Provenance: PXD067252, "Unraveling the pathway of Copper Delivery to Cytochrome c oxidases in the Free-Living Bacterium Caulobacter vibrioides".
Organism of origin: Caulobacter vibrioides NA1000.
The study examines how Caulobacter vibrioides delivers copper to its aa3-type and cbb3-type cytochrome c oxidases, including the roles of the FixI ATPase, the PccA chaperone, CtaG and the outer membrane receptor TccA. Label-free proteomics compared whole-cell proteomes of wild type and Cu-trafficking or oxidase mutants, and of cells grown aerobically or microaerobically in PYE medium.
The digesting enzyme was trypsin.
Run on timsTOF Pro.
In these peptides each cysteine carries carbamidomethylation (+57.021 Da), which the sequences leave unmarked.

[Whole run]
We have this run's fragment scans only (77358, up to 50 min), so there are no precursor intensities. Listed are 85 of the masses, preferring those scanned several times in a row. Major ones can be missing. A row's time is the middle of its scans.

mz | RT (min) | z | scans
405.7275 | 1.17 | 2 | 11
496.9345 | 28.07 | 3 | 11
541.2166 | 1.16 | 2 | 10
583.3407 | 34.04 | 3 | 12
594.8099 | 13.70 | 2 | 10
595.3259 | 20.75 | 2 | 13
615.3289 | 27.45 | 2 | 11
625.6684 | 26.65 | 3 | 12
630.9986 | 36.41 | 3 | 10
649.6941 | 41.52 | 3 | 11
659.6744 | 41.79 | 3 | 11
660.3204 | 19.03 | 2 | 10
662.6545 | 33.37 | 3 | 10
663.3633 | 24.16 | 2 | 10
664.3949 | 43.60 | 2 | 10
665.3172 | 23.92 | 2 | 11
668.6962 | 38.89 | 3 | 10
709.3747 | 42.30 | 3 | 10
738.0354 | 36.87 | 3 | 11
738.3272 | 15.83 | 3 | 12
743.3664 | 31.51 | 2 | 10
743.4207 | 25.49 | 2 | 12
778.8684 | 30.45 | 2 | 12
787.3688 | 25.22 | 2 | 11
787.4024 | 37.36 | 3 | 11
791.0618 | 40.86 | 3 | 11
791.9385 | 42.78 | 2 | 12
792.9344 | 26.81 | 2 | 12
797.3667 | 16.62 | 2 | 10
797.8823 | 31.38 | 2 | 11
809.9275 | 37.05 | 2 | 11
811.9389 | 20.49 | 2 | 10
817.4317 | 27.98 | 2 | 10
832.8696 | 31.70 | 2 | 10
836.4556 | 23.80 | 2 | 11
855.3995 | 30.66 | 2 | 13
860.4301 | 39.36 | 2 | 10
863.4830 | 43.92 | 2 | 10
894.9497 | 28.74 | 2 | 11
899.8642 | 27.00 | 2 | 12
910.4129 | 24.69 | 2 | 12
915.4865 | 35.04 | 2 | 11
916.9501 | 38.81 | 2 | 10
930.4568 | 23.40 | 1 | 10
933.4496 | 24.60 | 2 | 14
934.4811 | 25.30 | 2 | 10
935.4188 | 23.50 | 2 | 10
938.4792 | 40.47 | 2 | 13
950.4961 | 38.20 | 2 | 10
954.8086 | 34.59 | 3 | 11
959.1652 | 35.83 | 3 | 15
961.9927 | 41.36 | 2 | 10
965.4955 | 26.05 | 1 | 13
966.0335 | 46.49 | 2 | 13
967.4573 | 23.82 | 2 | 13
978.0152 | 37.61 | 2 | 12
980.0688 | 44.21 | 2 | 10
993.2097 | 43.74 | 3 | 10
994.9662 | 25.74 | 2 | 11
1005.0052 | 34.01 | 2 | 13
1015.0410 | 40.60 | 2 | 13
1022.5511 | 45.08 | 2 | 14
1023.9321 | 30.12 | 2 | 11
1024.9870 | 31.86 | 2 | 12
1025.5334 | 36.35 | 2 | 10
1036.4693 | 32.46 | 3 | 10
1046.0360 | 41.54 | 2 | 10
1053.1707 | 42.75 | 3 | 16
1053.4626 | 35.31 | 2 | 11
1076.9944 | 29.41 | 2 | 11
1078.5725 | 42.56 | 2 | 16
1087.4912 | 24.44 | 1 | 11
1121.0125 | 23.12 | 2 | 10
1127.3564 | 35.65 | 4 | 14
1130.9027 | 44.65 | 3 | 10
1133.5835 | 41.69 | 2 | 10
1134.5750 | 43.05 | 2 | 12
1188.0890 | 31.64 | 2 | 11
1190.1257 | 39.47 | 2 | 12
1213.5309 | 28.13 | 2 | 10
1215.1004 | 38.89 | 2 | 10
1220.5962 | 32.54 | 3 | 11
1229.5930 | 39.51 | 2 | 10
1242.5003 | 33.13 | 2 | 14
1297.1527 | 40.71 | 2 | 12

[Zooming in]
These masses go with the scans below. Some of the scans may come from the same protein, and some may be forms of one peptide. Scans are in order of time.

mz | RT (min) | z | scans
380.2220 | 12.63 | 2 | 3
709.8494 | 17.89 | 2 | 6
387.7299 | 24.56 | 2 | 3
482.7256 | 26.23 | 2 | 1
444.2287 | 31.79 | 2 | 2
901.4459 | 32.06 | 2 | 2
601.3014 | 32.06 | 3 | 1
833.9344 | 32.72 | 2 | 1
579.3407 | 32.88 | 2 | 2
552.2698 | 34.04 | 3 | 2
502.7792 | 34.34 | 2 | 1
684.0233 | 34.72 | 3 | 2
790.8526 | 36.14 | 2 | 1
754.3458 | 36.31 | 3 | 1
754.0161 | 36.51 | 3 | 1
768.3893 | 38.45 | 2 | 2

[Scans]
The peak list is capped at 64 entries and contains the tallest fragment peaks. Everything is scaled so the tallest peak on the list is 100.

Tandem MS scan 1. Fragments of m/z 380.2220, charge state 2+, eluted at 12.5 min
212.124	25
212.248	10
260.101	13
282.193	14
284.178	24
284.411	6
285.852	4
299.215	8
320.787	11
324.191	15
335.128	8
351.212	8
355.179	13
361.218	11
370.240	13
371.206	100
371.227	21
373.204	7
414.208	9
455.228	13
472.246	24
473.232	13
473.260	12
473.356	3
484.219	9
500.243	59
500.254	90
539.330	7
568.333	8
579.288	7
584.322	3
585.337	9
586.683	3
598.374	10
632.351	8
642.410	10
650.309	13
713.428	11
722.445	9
Likeliest peptide: no reliable match

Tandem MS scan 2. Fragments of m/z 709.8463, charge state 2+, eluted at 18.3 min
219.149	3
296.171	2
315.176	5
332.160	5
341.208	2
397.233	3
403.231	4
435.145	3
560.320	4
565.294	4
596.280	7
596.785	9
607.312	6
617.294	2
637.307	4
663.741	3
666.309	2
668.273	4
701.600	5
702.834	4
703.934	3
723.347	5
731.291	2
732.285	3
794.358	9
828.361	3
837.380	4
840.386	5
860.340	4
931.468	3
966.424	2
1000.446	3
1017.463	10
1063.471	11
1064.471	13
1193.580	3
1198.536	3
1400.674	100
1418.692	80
Likeliest peptide: no confident match

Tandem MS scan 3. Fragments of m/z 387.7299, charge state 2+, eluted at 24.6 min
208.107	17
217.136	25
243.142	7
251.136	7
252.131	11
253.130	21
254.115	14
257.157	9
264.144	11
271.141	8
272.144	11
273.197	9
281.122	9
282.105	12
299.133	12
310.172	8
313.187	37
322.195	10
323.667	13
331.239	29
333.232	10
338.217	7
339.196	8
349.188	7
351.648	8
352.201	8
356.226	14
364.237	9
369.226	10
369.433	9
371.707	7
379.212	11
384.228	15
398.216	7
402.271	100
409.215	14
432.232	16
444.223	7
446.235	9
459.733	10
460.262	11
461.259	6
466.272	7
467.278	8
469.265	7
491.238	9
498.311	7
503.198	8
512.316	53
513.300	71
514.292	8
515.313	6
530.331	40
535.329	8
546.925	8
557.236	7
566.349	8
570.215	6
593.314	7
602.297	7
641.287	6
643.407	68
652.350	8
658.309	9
Likeliest peptide: MLQAALK, fairly confident
Protein: TolQ protein (tolQ, A0A0H3CBC4)
Fragment assignments: 217.136 -> a2+ | 257.157 -> y5-NH3++ | 271.141 -> internal-QAA | 313.187 -> internal-LQA | 331.239 -> y3+ | 379.212 -> p-NH3++ | 402.271 -> y4+ | 444.223 -> b4+ | 513.300 -> y5-NH3+ | 530.331 -> y5+ | 643.407 -> y6+

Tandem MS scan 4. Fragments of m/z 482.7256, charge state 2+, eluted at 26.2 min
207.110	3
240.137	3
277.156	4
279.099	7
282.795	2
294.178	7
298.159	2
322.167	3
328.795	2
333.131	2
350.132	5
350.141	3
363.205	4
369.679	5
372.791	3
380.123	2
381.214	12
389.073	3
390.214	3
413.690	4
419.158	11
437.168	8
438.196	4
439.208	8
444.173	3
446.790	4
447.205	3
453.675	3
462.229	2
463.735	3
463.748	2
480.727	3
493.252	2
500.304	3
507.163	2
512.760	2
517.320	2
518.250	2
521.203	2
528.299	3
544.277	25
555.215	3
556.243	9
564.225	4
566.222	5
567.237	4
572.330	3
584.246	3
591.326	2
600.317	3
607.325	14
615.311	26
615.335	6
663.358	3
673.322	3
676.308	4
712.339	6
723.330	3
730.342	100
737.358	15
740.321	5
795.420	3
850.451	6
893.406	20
Likeliest peptide: AYDAYSFK, confident
Protein: Ubiquinone/menaquinone biosynthesis C-methyltransferase UbiE (ubiE, B8GVY5)
Fragment assignments: 207.110 -> a2+ | 277.156 -> y2-NH3+ | 279.099 -> internal-YD | 294.178 -> y2+ | 350.132 -> b3+ | 363.205 -> y3-H2O+ | 381.214 -> y3+ | 437.168 -> internal-DAYS | 438.196 -> y7-H2O++ | 447.205 -> y7++ | 544.277 -> y4+ | 566.222 -> b5-H2O+ | 615.311 -> y5+ | 712.339 -> y6-H2O+ | 730.342 -> y6+ | 893.406 -> y7+

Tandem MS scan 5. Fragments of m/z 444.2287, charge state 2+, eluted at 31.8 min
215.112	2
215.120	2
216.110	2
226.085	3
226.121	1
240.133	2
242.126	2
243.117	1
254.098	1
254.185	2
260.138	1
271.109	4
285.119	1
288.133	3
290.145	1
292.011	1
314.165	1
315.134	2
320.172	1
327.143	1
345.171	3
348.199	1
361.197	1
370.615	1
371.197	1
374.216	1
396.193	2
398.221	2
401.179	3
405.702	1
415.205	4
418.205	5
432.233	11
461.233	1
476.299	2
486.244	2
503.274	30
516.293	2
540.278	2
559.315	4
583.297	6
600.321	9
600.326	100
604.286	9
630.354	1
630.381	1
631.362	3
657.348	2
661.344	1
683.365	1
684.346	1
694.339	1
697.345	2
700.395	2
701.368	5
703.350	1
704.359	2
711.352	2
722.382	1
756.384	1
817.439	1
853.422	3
Likeliest peptide: WTPAAWR, confident
Protein: Phospho-2-dehydro-3-deoxyheptonate aldolase (CCNA_02385, A0A0H3CBY3)
Fragment assignments: 240.133 -> internal-PAA | 260.138 -> a2+ | 288.133 -> b2+ | 361.197 -> y2+ | 415.205 -> y3-NH3+ | 432.233 -> y3+ | 486.244 -> y4-NH3+ | 503.274 -> y4+ | 583.297 -> y5-NH3+ | 600.326 -> y5+ | 683.365 -> y6-H2O+ | 684.346 -> y6-NH3+ | 701.368 -> y6+

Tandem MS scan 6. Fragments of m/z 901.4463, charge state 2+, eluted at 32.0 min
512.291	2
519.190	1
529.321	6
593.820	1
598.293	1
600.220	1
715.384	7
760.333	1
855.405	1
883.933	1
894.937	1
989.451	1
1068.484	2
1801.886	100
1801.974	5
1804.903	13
Likeliest peptide: ACGETVAAIVDADPTRR, fairly confident
Protein: UDP-perosamine 4-acetyl transferase PerB (perB, A0A0H3C781)
Fragment assignments: 512.291 -> y4-NH3+ | 519.190 -> b5+ | 529.321 -> y4+ | 715.384 -> y6+ | 760.333 -> b8+ | 855.405 -> b9-H2O+ | 1801.886 -> p+

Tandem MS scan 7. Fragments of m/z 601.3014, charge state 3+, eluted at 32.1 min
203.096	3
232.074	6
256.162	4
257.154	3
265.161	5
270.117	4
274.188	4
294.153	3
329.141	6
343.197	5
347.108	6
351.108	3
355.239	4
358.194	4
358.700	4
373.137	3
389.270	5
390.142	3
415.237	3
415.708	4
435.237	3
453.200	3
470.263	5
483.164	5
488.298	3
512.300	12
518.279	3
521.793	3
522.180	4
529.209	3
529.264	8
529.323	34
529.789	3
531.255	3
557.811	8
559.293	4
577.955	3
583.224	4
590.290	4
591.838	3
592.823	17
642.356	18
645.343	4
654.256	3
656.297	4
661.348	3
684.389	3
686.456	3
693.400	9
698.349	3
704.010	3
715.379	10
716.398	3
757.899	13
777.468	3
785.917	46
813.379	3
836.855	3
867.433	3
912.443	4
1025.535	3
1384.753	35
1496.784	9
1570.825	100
Likeliest peptide: ACGETVAAIVDADPTRR, confident
Protein: UDP-perosamine 4-acetyl transferase PerB (perB, A0A0H3C781)
Fragment assignments: 232.074 -> b2+ | 256.162 -> y4-H2O++ | 265.161 -> y4++ | 343.197 -> internal-TVAA | 358.194 -> y6++ | 415.237 -> y3-NH3+ | 415.708 -> y7++ | 512.300 -> y4-NH3+ | 521.793 -> y9++ | 529.323 -> y4+ | 592.823 -> y11++ | 642.356 -> y12++ | 698.349 -> y6-NH3+ | 715.379 -> y6+ | 785.917 -> y15++ | 813.379 -> y7-NH3+ | 912.443 -> y8-NH3+ | 1025.535 -> y9-NH3+ | 1384.753 -> y13+ | 1496.784 -> y14-NH3+ | 1570.825 -> y15+

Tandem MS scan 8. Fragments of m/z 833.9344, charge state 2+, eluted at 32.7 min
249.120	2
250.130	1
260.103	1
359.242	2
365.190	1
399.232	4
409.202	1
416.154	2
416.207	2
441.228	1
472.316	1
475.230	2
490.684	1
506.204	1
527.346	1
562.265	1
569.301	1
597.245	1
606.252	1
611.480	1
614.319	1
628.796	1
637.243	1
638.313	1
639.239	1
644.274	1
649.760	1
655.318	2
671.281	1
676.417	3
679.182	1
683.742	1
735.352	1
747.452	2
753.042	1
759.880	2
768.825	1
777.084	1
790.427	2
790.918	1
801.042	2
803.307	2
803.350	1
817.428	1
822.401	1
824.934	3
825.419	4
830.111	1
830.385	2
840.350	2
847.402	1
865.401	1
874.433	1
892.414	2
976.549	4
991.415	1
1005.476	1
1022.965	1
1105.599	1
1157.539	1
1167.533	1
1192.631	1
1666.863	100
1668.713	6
Likeliest peptide: SKGAMSETQAGFLIAR, fairly confident
Protein: TolQ protein (tolQ, A0A0H3CBC4)
Fragment assignments: 359.242 -> y3+ | 472.316 -> y4+ | 475.230 -> b5+ | 562.265 -> b6+ | 676.417 -> y6+ | 747.452 -> y7+ | 790.427 -> y15++ | 824.934 -> p-H2O++ | 825.419 -> p-NH3++ | 976.549 -> y9+ | 1105.599 -> y10+ | 1192.631 -> y11+ | 1666.863 -> p+

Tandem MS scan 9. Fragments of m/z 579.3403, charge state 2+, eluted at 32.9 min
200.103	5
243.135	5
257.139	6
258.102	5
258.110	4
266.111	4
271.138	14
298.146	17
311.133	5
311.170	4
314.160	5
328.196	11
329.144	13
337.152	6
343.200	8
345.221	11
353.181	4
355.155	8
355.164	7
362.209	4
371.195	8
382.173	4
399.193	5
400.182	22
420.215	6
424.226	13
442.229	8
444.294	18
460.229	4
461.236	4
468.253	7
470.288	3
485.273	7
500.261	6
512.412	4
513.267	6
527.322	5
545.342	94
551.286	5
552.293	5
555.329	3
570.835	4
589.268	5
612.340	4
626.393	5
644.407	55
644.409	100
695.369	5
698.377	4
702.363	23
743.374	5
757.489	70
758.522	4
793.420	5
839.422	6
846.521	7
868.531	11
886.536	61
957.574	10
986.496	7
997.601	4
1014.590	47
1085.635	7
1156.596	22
Likeliest peptide: no reliable match
Part of the spectrum fits: AAGAEIVTVAVR, charge 2, m/z 578.84; its peaks: 200.103 -> b3+ | 271.138 -> b4+ | 400.182 -> b5+ | 444.294 -> y4+ | 513.267 -> b6+ | 545.342 -> y5+ | 644.409 -> y6+ | 757.489 -> y7+ | 886.536 -> y8+ | 957.574 -> y9+ | 1014.590 -> y10+ | 1085.635 -> y11+

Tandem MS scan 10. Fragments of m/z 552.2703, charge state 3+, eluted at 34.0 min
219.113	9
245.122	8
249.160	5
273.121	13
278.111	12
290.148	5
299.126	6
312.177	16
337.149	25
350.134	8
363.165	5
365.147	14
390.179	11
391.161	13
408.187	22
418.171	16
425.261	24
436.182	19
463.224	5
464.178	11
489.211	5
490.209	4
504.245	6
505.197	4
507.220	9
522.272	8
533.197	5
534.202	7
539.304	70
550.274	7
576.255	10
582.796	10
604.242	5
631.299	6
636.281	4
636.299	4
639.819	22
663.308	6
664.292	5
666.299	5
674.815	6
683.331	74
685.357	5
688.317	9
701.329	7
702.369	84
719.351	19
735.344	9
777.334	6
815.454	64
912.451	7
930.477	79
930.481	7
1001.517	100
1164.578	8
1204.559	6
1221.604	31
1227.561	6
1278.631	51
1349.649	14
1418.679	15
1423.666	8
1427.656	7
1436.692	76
Likeliest peptide: AFASGGYADLYNIHR, confident
Protein: Phospho-2-dehydro-3-deoxyheptonate aldolase (CCNA_02385, A0A0H3CBY3)
Fragment assignments: 219.113 -> b2+ | 273.121 -> internal-ASGG | 278.111 -> internal-YN | 290.148 -> b3+ | 312.177 -> y2+ | 350.134 -> internal-YAD | 363.165 -> internal-FASG | 365.147 -> internal-SGGY | 425.261 -> y3+ | 522.272 -> y4-NH3+ | 539.304 -> y4+ | 582.796 -> y9++ | 631.299 -> y11-NH3++ | 636.281 -> b7-H2O+ | 639.819 -> y11++ | 674.815 -> y12-NH3++ | 683.331 -> y12++ | 702.369 -> y5+ | 815.454 -> y6+ | 930.477 -> y7+ | 1001.517 -> y8+ | 1164.578 -> y9+ | 1204.559 -> y10-NH3+ | 1221.604 -> y10+ | 1278.631 -> y11+ | 1418.679 -> y13-H2O+ | 1436.692 -> y13+

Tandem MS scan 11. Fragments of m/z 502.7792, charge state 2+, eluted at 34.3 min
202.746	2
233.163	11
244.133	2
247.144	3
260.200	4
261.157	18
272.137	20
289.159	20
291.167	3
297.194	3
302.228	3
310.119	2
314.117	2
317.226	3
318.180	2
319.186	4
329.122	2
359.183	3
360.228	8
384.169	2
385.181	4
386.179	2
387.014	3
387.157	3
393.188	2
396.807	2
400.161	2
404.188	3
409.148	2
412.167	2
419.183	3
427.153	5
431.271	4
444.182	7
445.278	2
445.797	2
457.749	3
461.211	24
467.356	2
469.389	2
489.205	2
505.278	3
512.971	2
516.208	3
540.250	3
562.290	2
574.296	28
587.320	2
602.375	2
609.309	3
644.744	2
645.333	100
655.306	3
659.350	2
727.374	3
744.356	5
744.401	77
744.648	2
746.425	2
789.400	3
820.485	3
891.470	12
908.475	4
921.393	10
Likeliest peptide: LFVAIGDNR, confident
Protein: UDP-perosamine 4-acetyl transferase PerB (perB, A0A0H3C781)
Fragment assignments: 233.163 -> a2+ | 247.144 -> internal-FV | 261.157 -> b2+ | 272.137 -> y2-NH3+ | 289.159 -> y2+ | 318.180 -> internal-FVA | 360.228 -> b3+ | 386.179 -> y3-H2O+ | 404.188 -> y3+ | 431.271 -> b4+ | 444.182 -> y4-NH3+ | 461.211 -> y4+ | 574.296 -> y5+ | 645.333 -> y6+ | 727.374 -> y7-NH3+ | 744.401 -> y7+ | 891.470 -> y8+

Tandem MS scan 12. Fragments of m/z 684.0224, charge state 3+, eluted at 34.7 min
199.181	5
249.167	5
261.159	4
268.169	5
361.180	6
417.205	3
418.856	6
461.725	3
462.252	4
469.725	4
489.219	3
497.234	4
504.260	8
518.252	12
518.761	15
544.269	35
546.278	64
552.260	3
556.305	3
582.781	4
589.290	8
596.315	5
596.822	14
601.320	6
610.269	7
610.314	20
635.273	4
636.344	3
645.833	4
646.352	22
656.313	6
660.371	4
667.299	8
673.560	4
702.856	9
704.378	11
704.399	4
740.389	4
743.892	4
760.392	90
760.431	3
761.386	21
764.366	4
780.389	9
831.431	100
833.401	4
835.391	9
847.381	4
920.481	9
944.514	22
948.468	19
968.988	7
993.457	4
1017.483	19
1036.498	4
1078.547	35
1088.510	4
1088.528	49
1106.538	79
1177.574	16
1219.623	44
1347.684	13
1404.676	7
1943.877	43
Likeliest peptide: LGAACHLGPASALAGGVSVGER, confident
Protein: UDP-perosamine 4-acetyl transferase PerB (perB, A0A0H3C781)
Fragment assignments: 361.180 -> y3+ | 518.252 -> b11++ | 610.269 -> b6+ | 610.314 -> b13++ | 645.833 -> b14++ | 646.352 -> y6+ | 702.856 -> b16++ | 760.392 -> y8+ | 780.389 -> b8+ | 831.431 -> y9+ | 920.481 -> a10+ | 944.514 -> y10+ | 948.468 -> b10+ | 968.988 -> y21++ | 1017.483 -> b11-H2O+ | 1078.547 -> a12+ | 1088.528 -> b12-H2O+ | 1106.538 -> b12+ | 1219.623 -> b13+ | 1347.684 -> b15+

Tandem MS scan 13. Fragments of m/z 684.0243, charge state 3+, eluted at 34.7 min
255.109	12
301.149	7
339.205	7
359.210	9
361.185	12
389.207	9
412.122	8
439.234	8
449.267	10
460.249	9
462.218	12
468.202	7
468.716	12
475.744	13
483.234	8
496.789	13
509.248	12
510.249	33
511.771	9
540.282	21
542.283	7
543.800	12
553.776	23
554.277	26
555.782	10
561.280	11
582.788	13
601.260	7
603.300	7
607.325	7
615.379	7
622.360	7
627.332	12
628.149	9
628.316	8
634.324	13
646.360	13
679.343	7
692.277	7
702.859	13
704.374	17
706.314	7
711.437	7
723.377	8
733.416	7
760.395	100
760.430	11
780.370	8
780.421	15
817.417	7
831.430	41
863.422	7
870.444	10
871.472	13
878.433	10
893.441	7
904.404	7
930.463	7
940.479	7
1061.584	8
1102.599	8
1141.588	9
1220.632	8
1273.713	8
The same precursor as scan 12 and at about the same time. Shared peaks include that scan's b8+, b16++, y3+, y6+, y8+ and y9+.
Likeliest peptide: LGAACHLGPASALAGGVSVGER, fairly confident
Protein: UDP-perosamine 4-acetyl transferase PerB (perB, A0A0H3C781)
Fragment assignments: 301.149 -> internal-GGVS | 339.205 -> internal-LGPA | 361.185 -> y3+ | 460.249 -> y4+ | 468.202 -> internal-CHLG | 509.248 -> b11-H2O++ | 553.776 -> b12++ | 554.277 -> b12++ isotope | 627.332 -> y14-NH3++ | 646.360 -> y6+ | 702.859 -> b16++ | 760.395 -> y8+ | 780.370 -> b8+ | 780.421 -> y17-H2O++ | 831.430 -> y9+ | 930.463 -> b10-H2O+ | 940.479 -> y20++ | 1102.599 -> y12+

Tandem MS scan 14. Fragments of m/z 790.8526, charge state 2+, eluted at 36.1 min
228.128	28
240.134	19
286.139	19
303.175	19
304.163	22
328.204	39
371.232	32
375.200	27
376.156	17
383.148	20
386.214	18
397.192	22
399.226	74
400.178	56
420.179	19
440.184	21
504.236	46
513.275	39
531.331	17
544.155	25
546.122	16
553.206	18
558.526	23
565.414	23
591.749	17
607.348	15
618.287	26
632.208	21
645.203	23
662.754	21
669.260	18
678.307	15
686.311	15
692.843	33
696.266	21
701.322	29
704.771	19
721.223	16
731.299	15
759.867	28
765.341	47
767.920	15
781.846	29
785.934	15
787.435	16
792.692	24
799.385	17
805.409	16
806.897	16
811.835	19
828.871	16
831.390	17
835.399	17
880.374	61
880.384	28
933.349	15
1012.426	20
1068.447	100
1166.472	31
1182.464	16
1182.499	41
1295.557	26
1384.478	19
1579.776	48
Likeliest peptide: GDIINGMDFNEAER, confident
Protein: Phospho-2-dehydro-3-deoxyheptonate aldolase (CCNA_02385, A0A0H3CBY3)
Fragment assignments: 286.139 -> b3+ | 304.163 -> y2+ | 371.232 -> a4+ | 375.200 -> y3+ | 399.226 -> b4+ | 504.236 -> y4+ | 513.275 -> b5+ | 591.749 -> y10++ | 618.287 -> y5+ | 701.322 -> b7+ | 765.341 -> y6+ | 781.846 -> p-H2O++ | 880.384 -> y7+ | 1068.447 -> y9+ | 1182.499 -> y10+ | 1295.557 -> y11+

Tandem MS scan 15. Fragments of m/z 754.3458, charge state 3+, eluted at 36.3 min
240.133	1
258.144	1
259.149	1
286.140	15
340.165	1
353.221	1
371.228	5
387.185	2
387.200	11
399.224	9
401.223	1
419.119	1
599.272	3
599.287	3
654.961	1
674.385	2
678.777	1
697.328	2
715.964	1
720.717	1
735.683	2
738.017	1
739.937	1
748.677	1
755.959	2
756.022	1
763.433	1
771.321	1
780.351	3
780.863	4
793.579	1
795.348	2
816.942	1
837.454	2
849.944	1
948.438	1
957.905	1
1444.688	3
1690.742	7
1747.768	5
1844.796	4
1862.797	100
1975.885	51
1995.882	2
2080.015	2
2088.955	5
Relative to scan 14, this peptide measures about 680.32 Da heavier. Shared peaks include scan 14's b3+ and b4+. Moved by the same mass: that scan's y10+ to 1862.797 (y16+ here), y11+ to 1975.885 (y17+ here).
Likeliest peptide: GDIIN[+0.9840]GMDFNEAERVPDPDR, leaning; GDIINGMDFNEAERVPDPDR at M+1, doubtful
The extra dalton could be deamidation or an isotope peak.
Protein: Phospho-2-dehydro-3-deoxyheptonate aldolase (CCNA_02385, A0A0H3CBY3)
Fragment assignments (first sequence): 258.144 -> a3+ | 286.140 -> b3+ | 371.228 -> a4+ | 387.200 -> y3+ | 399.224 -> b4+ | 599.272 -> y5+ | 748.677 -> p-NH3+++ | 780.351 -> y13++ | 1444.688 -> y12+ | 1690.742 -> y14+ | 1747.768 -> y15+ | 1844.796 -> y16-H2O+ | 1862.797 -> y16+ | 1975.885 -> y17+ | 2088.955 -> y18+

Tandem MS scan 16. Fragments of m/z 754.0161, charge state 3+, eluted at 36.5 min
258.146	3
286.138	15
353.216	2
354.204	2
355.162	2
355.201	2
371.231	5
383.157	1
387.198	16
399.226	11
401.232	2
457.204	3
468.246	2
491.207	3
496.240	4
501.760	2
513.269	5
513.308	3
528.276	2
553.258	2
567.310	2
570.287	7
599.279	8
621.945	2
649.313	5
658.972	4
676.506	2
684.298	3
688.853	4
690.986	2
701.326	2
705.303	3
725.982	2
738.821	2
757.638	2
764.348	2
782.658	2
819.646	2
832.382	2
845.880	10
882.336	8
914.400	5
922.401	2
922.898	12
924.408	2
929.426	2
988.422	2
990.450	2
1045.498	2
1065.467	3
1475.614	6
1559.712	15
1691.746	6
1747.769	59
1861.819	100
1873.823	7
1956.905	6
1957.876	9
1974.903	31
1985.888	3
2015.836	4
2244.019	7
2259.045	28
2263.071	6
Compared with scan 14, the neutral mass is about 679.34 Da heavier. Shared peaks include that scan's b3+, b4+, b5+ and b7+. Moved by the same mass: that scan's y7+ to 1559.712 (y13+ here), y9+ to 1747.769 (y15+ here), y10+ to 1861.819 (y16+ here), y11+ to 1974.903 (y17+ here).
Likeliest peptide: GDIINGMDFNEAERVPDPDR, fairly confident
Protein: Phospho-2-dehydro-3-deoxyheptonate aldolase (CCNA_02385, A0A0H3CBY3)
Fragment assignments: 258.146 -> a3+ | 286.138 -> b3+ | 371.231 -> a4+ | 387.198 -> y3+ | 399.226 -> b4+ | 496.240 -> b5-NH3+ | 513.269 -> b5+ | 553.258 -> b6-NH3+ | 570.287 -> b6+ | 599.279 -> y5+ | 649.313 -> y11++ | 658.972 -> y17+++ | 684.298 -> b7-NH3+ | 701.326 -> b7+ | 845.880 -> y14++ | 922.401 -> y16-H2O++ | 922.898 -> y16-NH3++ | 1559.712 -> y13+ | 1747.769 -> y15+ | 1861.819 -> y16+ | 1873.823 -> b17+ | 1956.905 -> y17-H2O+ | 1957.876 -> y17-NH3+ | 1974.903 -> y17+

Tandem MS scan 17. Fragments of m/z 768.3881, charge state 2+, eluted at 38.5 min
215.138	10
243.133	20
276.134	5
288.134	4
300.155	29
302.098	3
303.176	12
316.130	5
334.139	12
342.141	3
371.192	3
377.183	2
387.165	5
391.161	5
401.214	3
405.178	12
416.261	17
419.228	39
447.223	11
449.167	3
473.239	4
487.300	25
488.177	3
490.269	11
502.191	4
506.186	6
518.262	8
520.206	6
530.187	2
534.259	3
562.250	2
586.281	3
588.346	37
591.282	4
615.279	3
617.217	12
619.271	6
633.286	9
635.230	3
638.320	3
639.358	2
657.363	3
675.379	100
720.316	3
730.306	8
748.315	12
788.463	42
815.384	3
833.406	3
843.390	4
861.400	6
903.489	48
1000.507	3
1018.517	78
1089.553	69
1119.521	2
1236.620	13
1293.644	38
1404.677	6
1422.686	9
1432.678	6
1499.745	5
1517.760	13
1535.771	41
Likeliest peptide: LEGFADDLSTAIQR, confident
Protein: TolQ protein (tolQ, A0A0H3CBC4)
Fragment assignments: 215.138 -> a2+ | 243.133 -> b2+ | 276.134 -> internal-GFA | 300.155 -> b3+ | 302.098 -> internal-ADD | 303.176 -> y2+ | 316.130 -> internal-EGF-H2O | 334.139 -> internal-EGF | 391.161 -> internal-GFAD | 405.178 -> internal-EGFA | 416.261 -> y3+ | 419.228 -> a4+ | 447.223 -> b4+ | 449.167 -> internal-FADD | 487.300 -> y4+ | 490.269 -> a5+ | 518.262 -> b5+ | 588.346 -> y5+ | 615.279 -> b6-H2O+ | 633.286 -> b6+ | 638.320 -> y12-H2O++ | 657.363 -> y6-H2O+ | 675.379 -> y6+ | 720.316 -> a7+ | 730.306 -> b7-H2O+ | 748.315 -> b7+ | 788.463 -> y7+ | 833.406 -> a8+ | 843.390 -> b8-H2O+ | 861.400 -> b8+ | 903.489 -> y8+ | 1000.507 -> y9-H2O+ | 1018.517 -> y9+ | 1089.553 -> y10+ | 1236.620 -> y11+ | 1293.644 -> y12+ | 1404.677 -> y13-H2O+ | 1422.686 -> y13+ | 1535.771 -> p+

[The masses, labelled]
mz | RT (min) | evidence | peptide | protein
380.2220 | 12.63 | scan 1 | unlabelled | -
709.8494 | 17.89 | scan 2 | unlabelled | -
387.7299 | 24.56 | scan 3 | MLQAALK | tolQ
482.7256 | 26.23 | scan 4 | AYDAYSFK | ubiE
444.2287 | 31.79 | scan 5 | WTPAAWR | Phospho-2-dehydro-3-deoxyheptonate aldolase (A0A0H3CBY3)
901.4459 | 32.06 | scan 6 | ACGETVAAIVDADPTRR | perB
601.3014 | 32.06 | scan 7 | ACGETVAAIVDADPTRR | perB
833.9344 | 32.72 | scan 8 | SKGAMSETQAGFLIAR | tolQ
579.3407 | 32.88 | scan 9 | unlabelled | -
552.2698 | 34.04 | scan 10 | AFASGGYADLYNIHR | Phospho-2-dehydro-3-deoxyheptonate aldolase (A0A0H3CBY3)
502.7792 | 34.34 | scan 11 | LFVAIGDNR | perB
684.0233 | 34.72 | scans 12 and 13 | LGAACHLGPASALAGGVSVGER | perB
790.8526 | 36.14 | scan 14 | GDIINGMDFNEAER | Phospho-2-dehydro-3-deoxyheptonate aldolase (A0A0H3CBY3)
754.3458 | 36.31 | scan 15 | GDIIN[+0.9840]GMDFNEAERVPDPDR (uncertain) | Phospho-2-dehydro-3-deoxyheptonate aldolase (A0A0H3CBY3)
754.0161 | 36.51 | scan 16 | GDIINGMDFNEAERVPDPDR | Phospho-2-dehydro-3-deoxyheptonate aldolase (A0A0H3CBY3)
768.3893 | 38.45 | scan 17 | LEGFADDLSTAIQR | tolQ

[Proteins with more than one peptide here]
- Scans 3, 8 and 17: 3 peptides of TolQ protein (tolQ, A0A0H3CBC4). These scans cover residues 86-92, 99-114 and 213-226 of its 232 residues.
- Scans 5, 10, 14, 15 and 16: 4 peptides of Phospho-2-dehydro-3-deoxyheptonate aldolase (CCNA_02385, A0A0H3CBY3). These scans cover residues 5-11, 135-154 and 171-185 of its 459 residues.
- Scans 6, 7, 11, 12 and 13: 3 peptides of UDP-perosamine 4-acetyl transferase PerB (perB, A0A0H3C781). These scans cover residues 28-44, 69-77 and 145-166 of its 215 residues.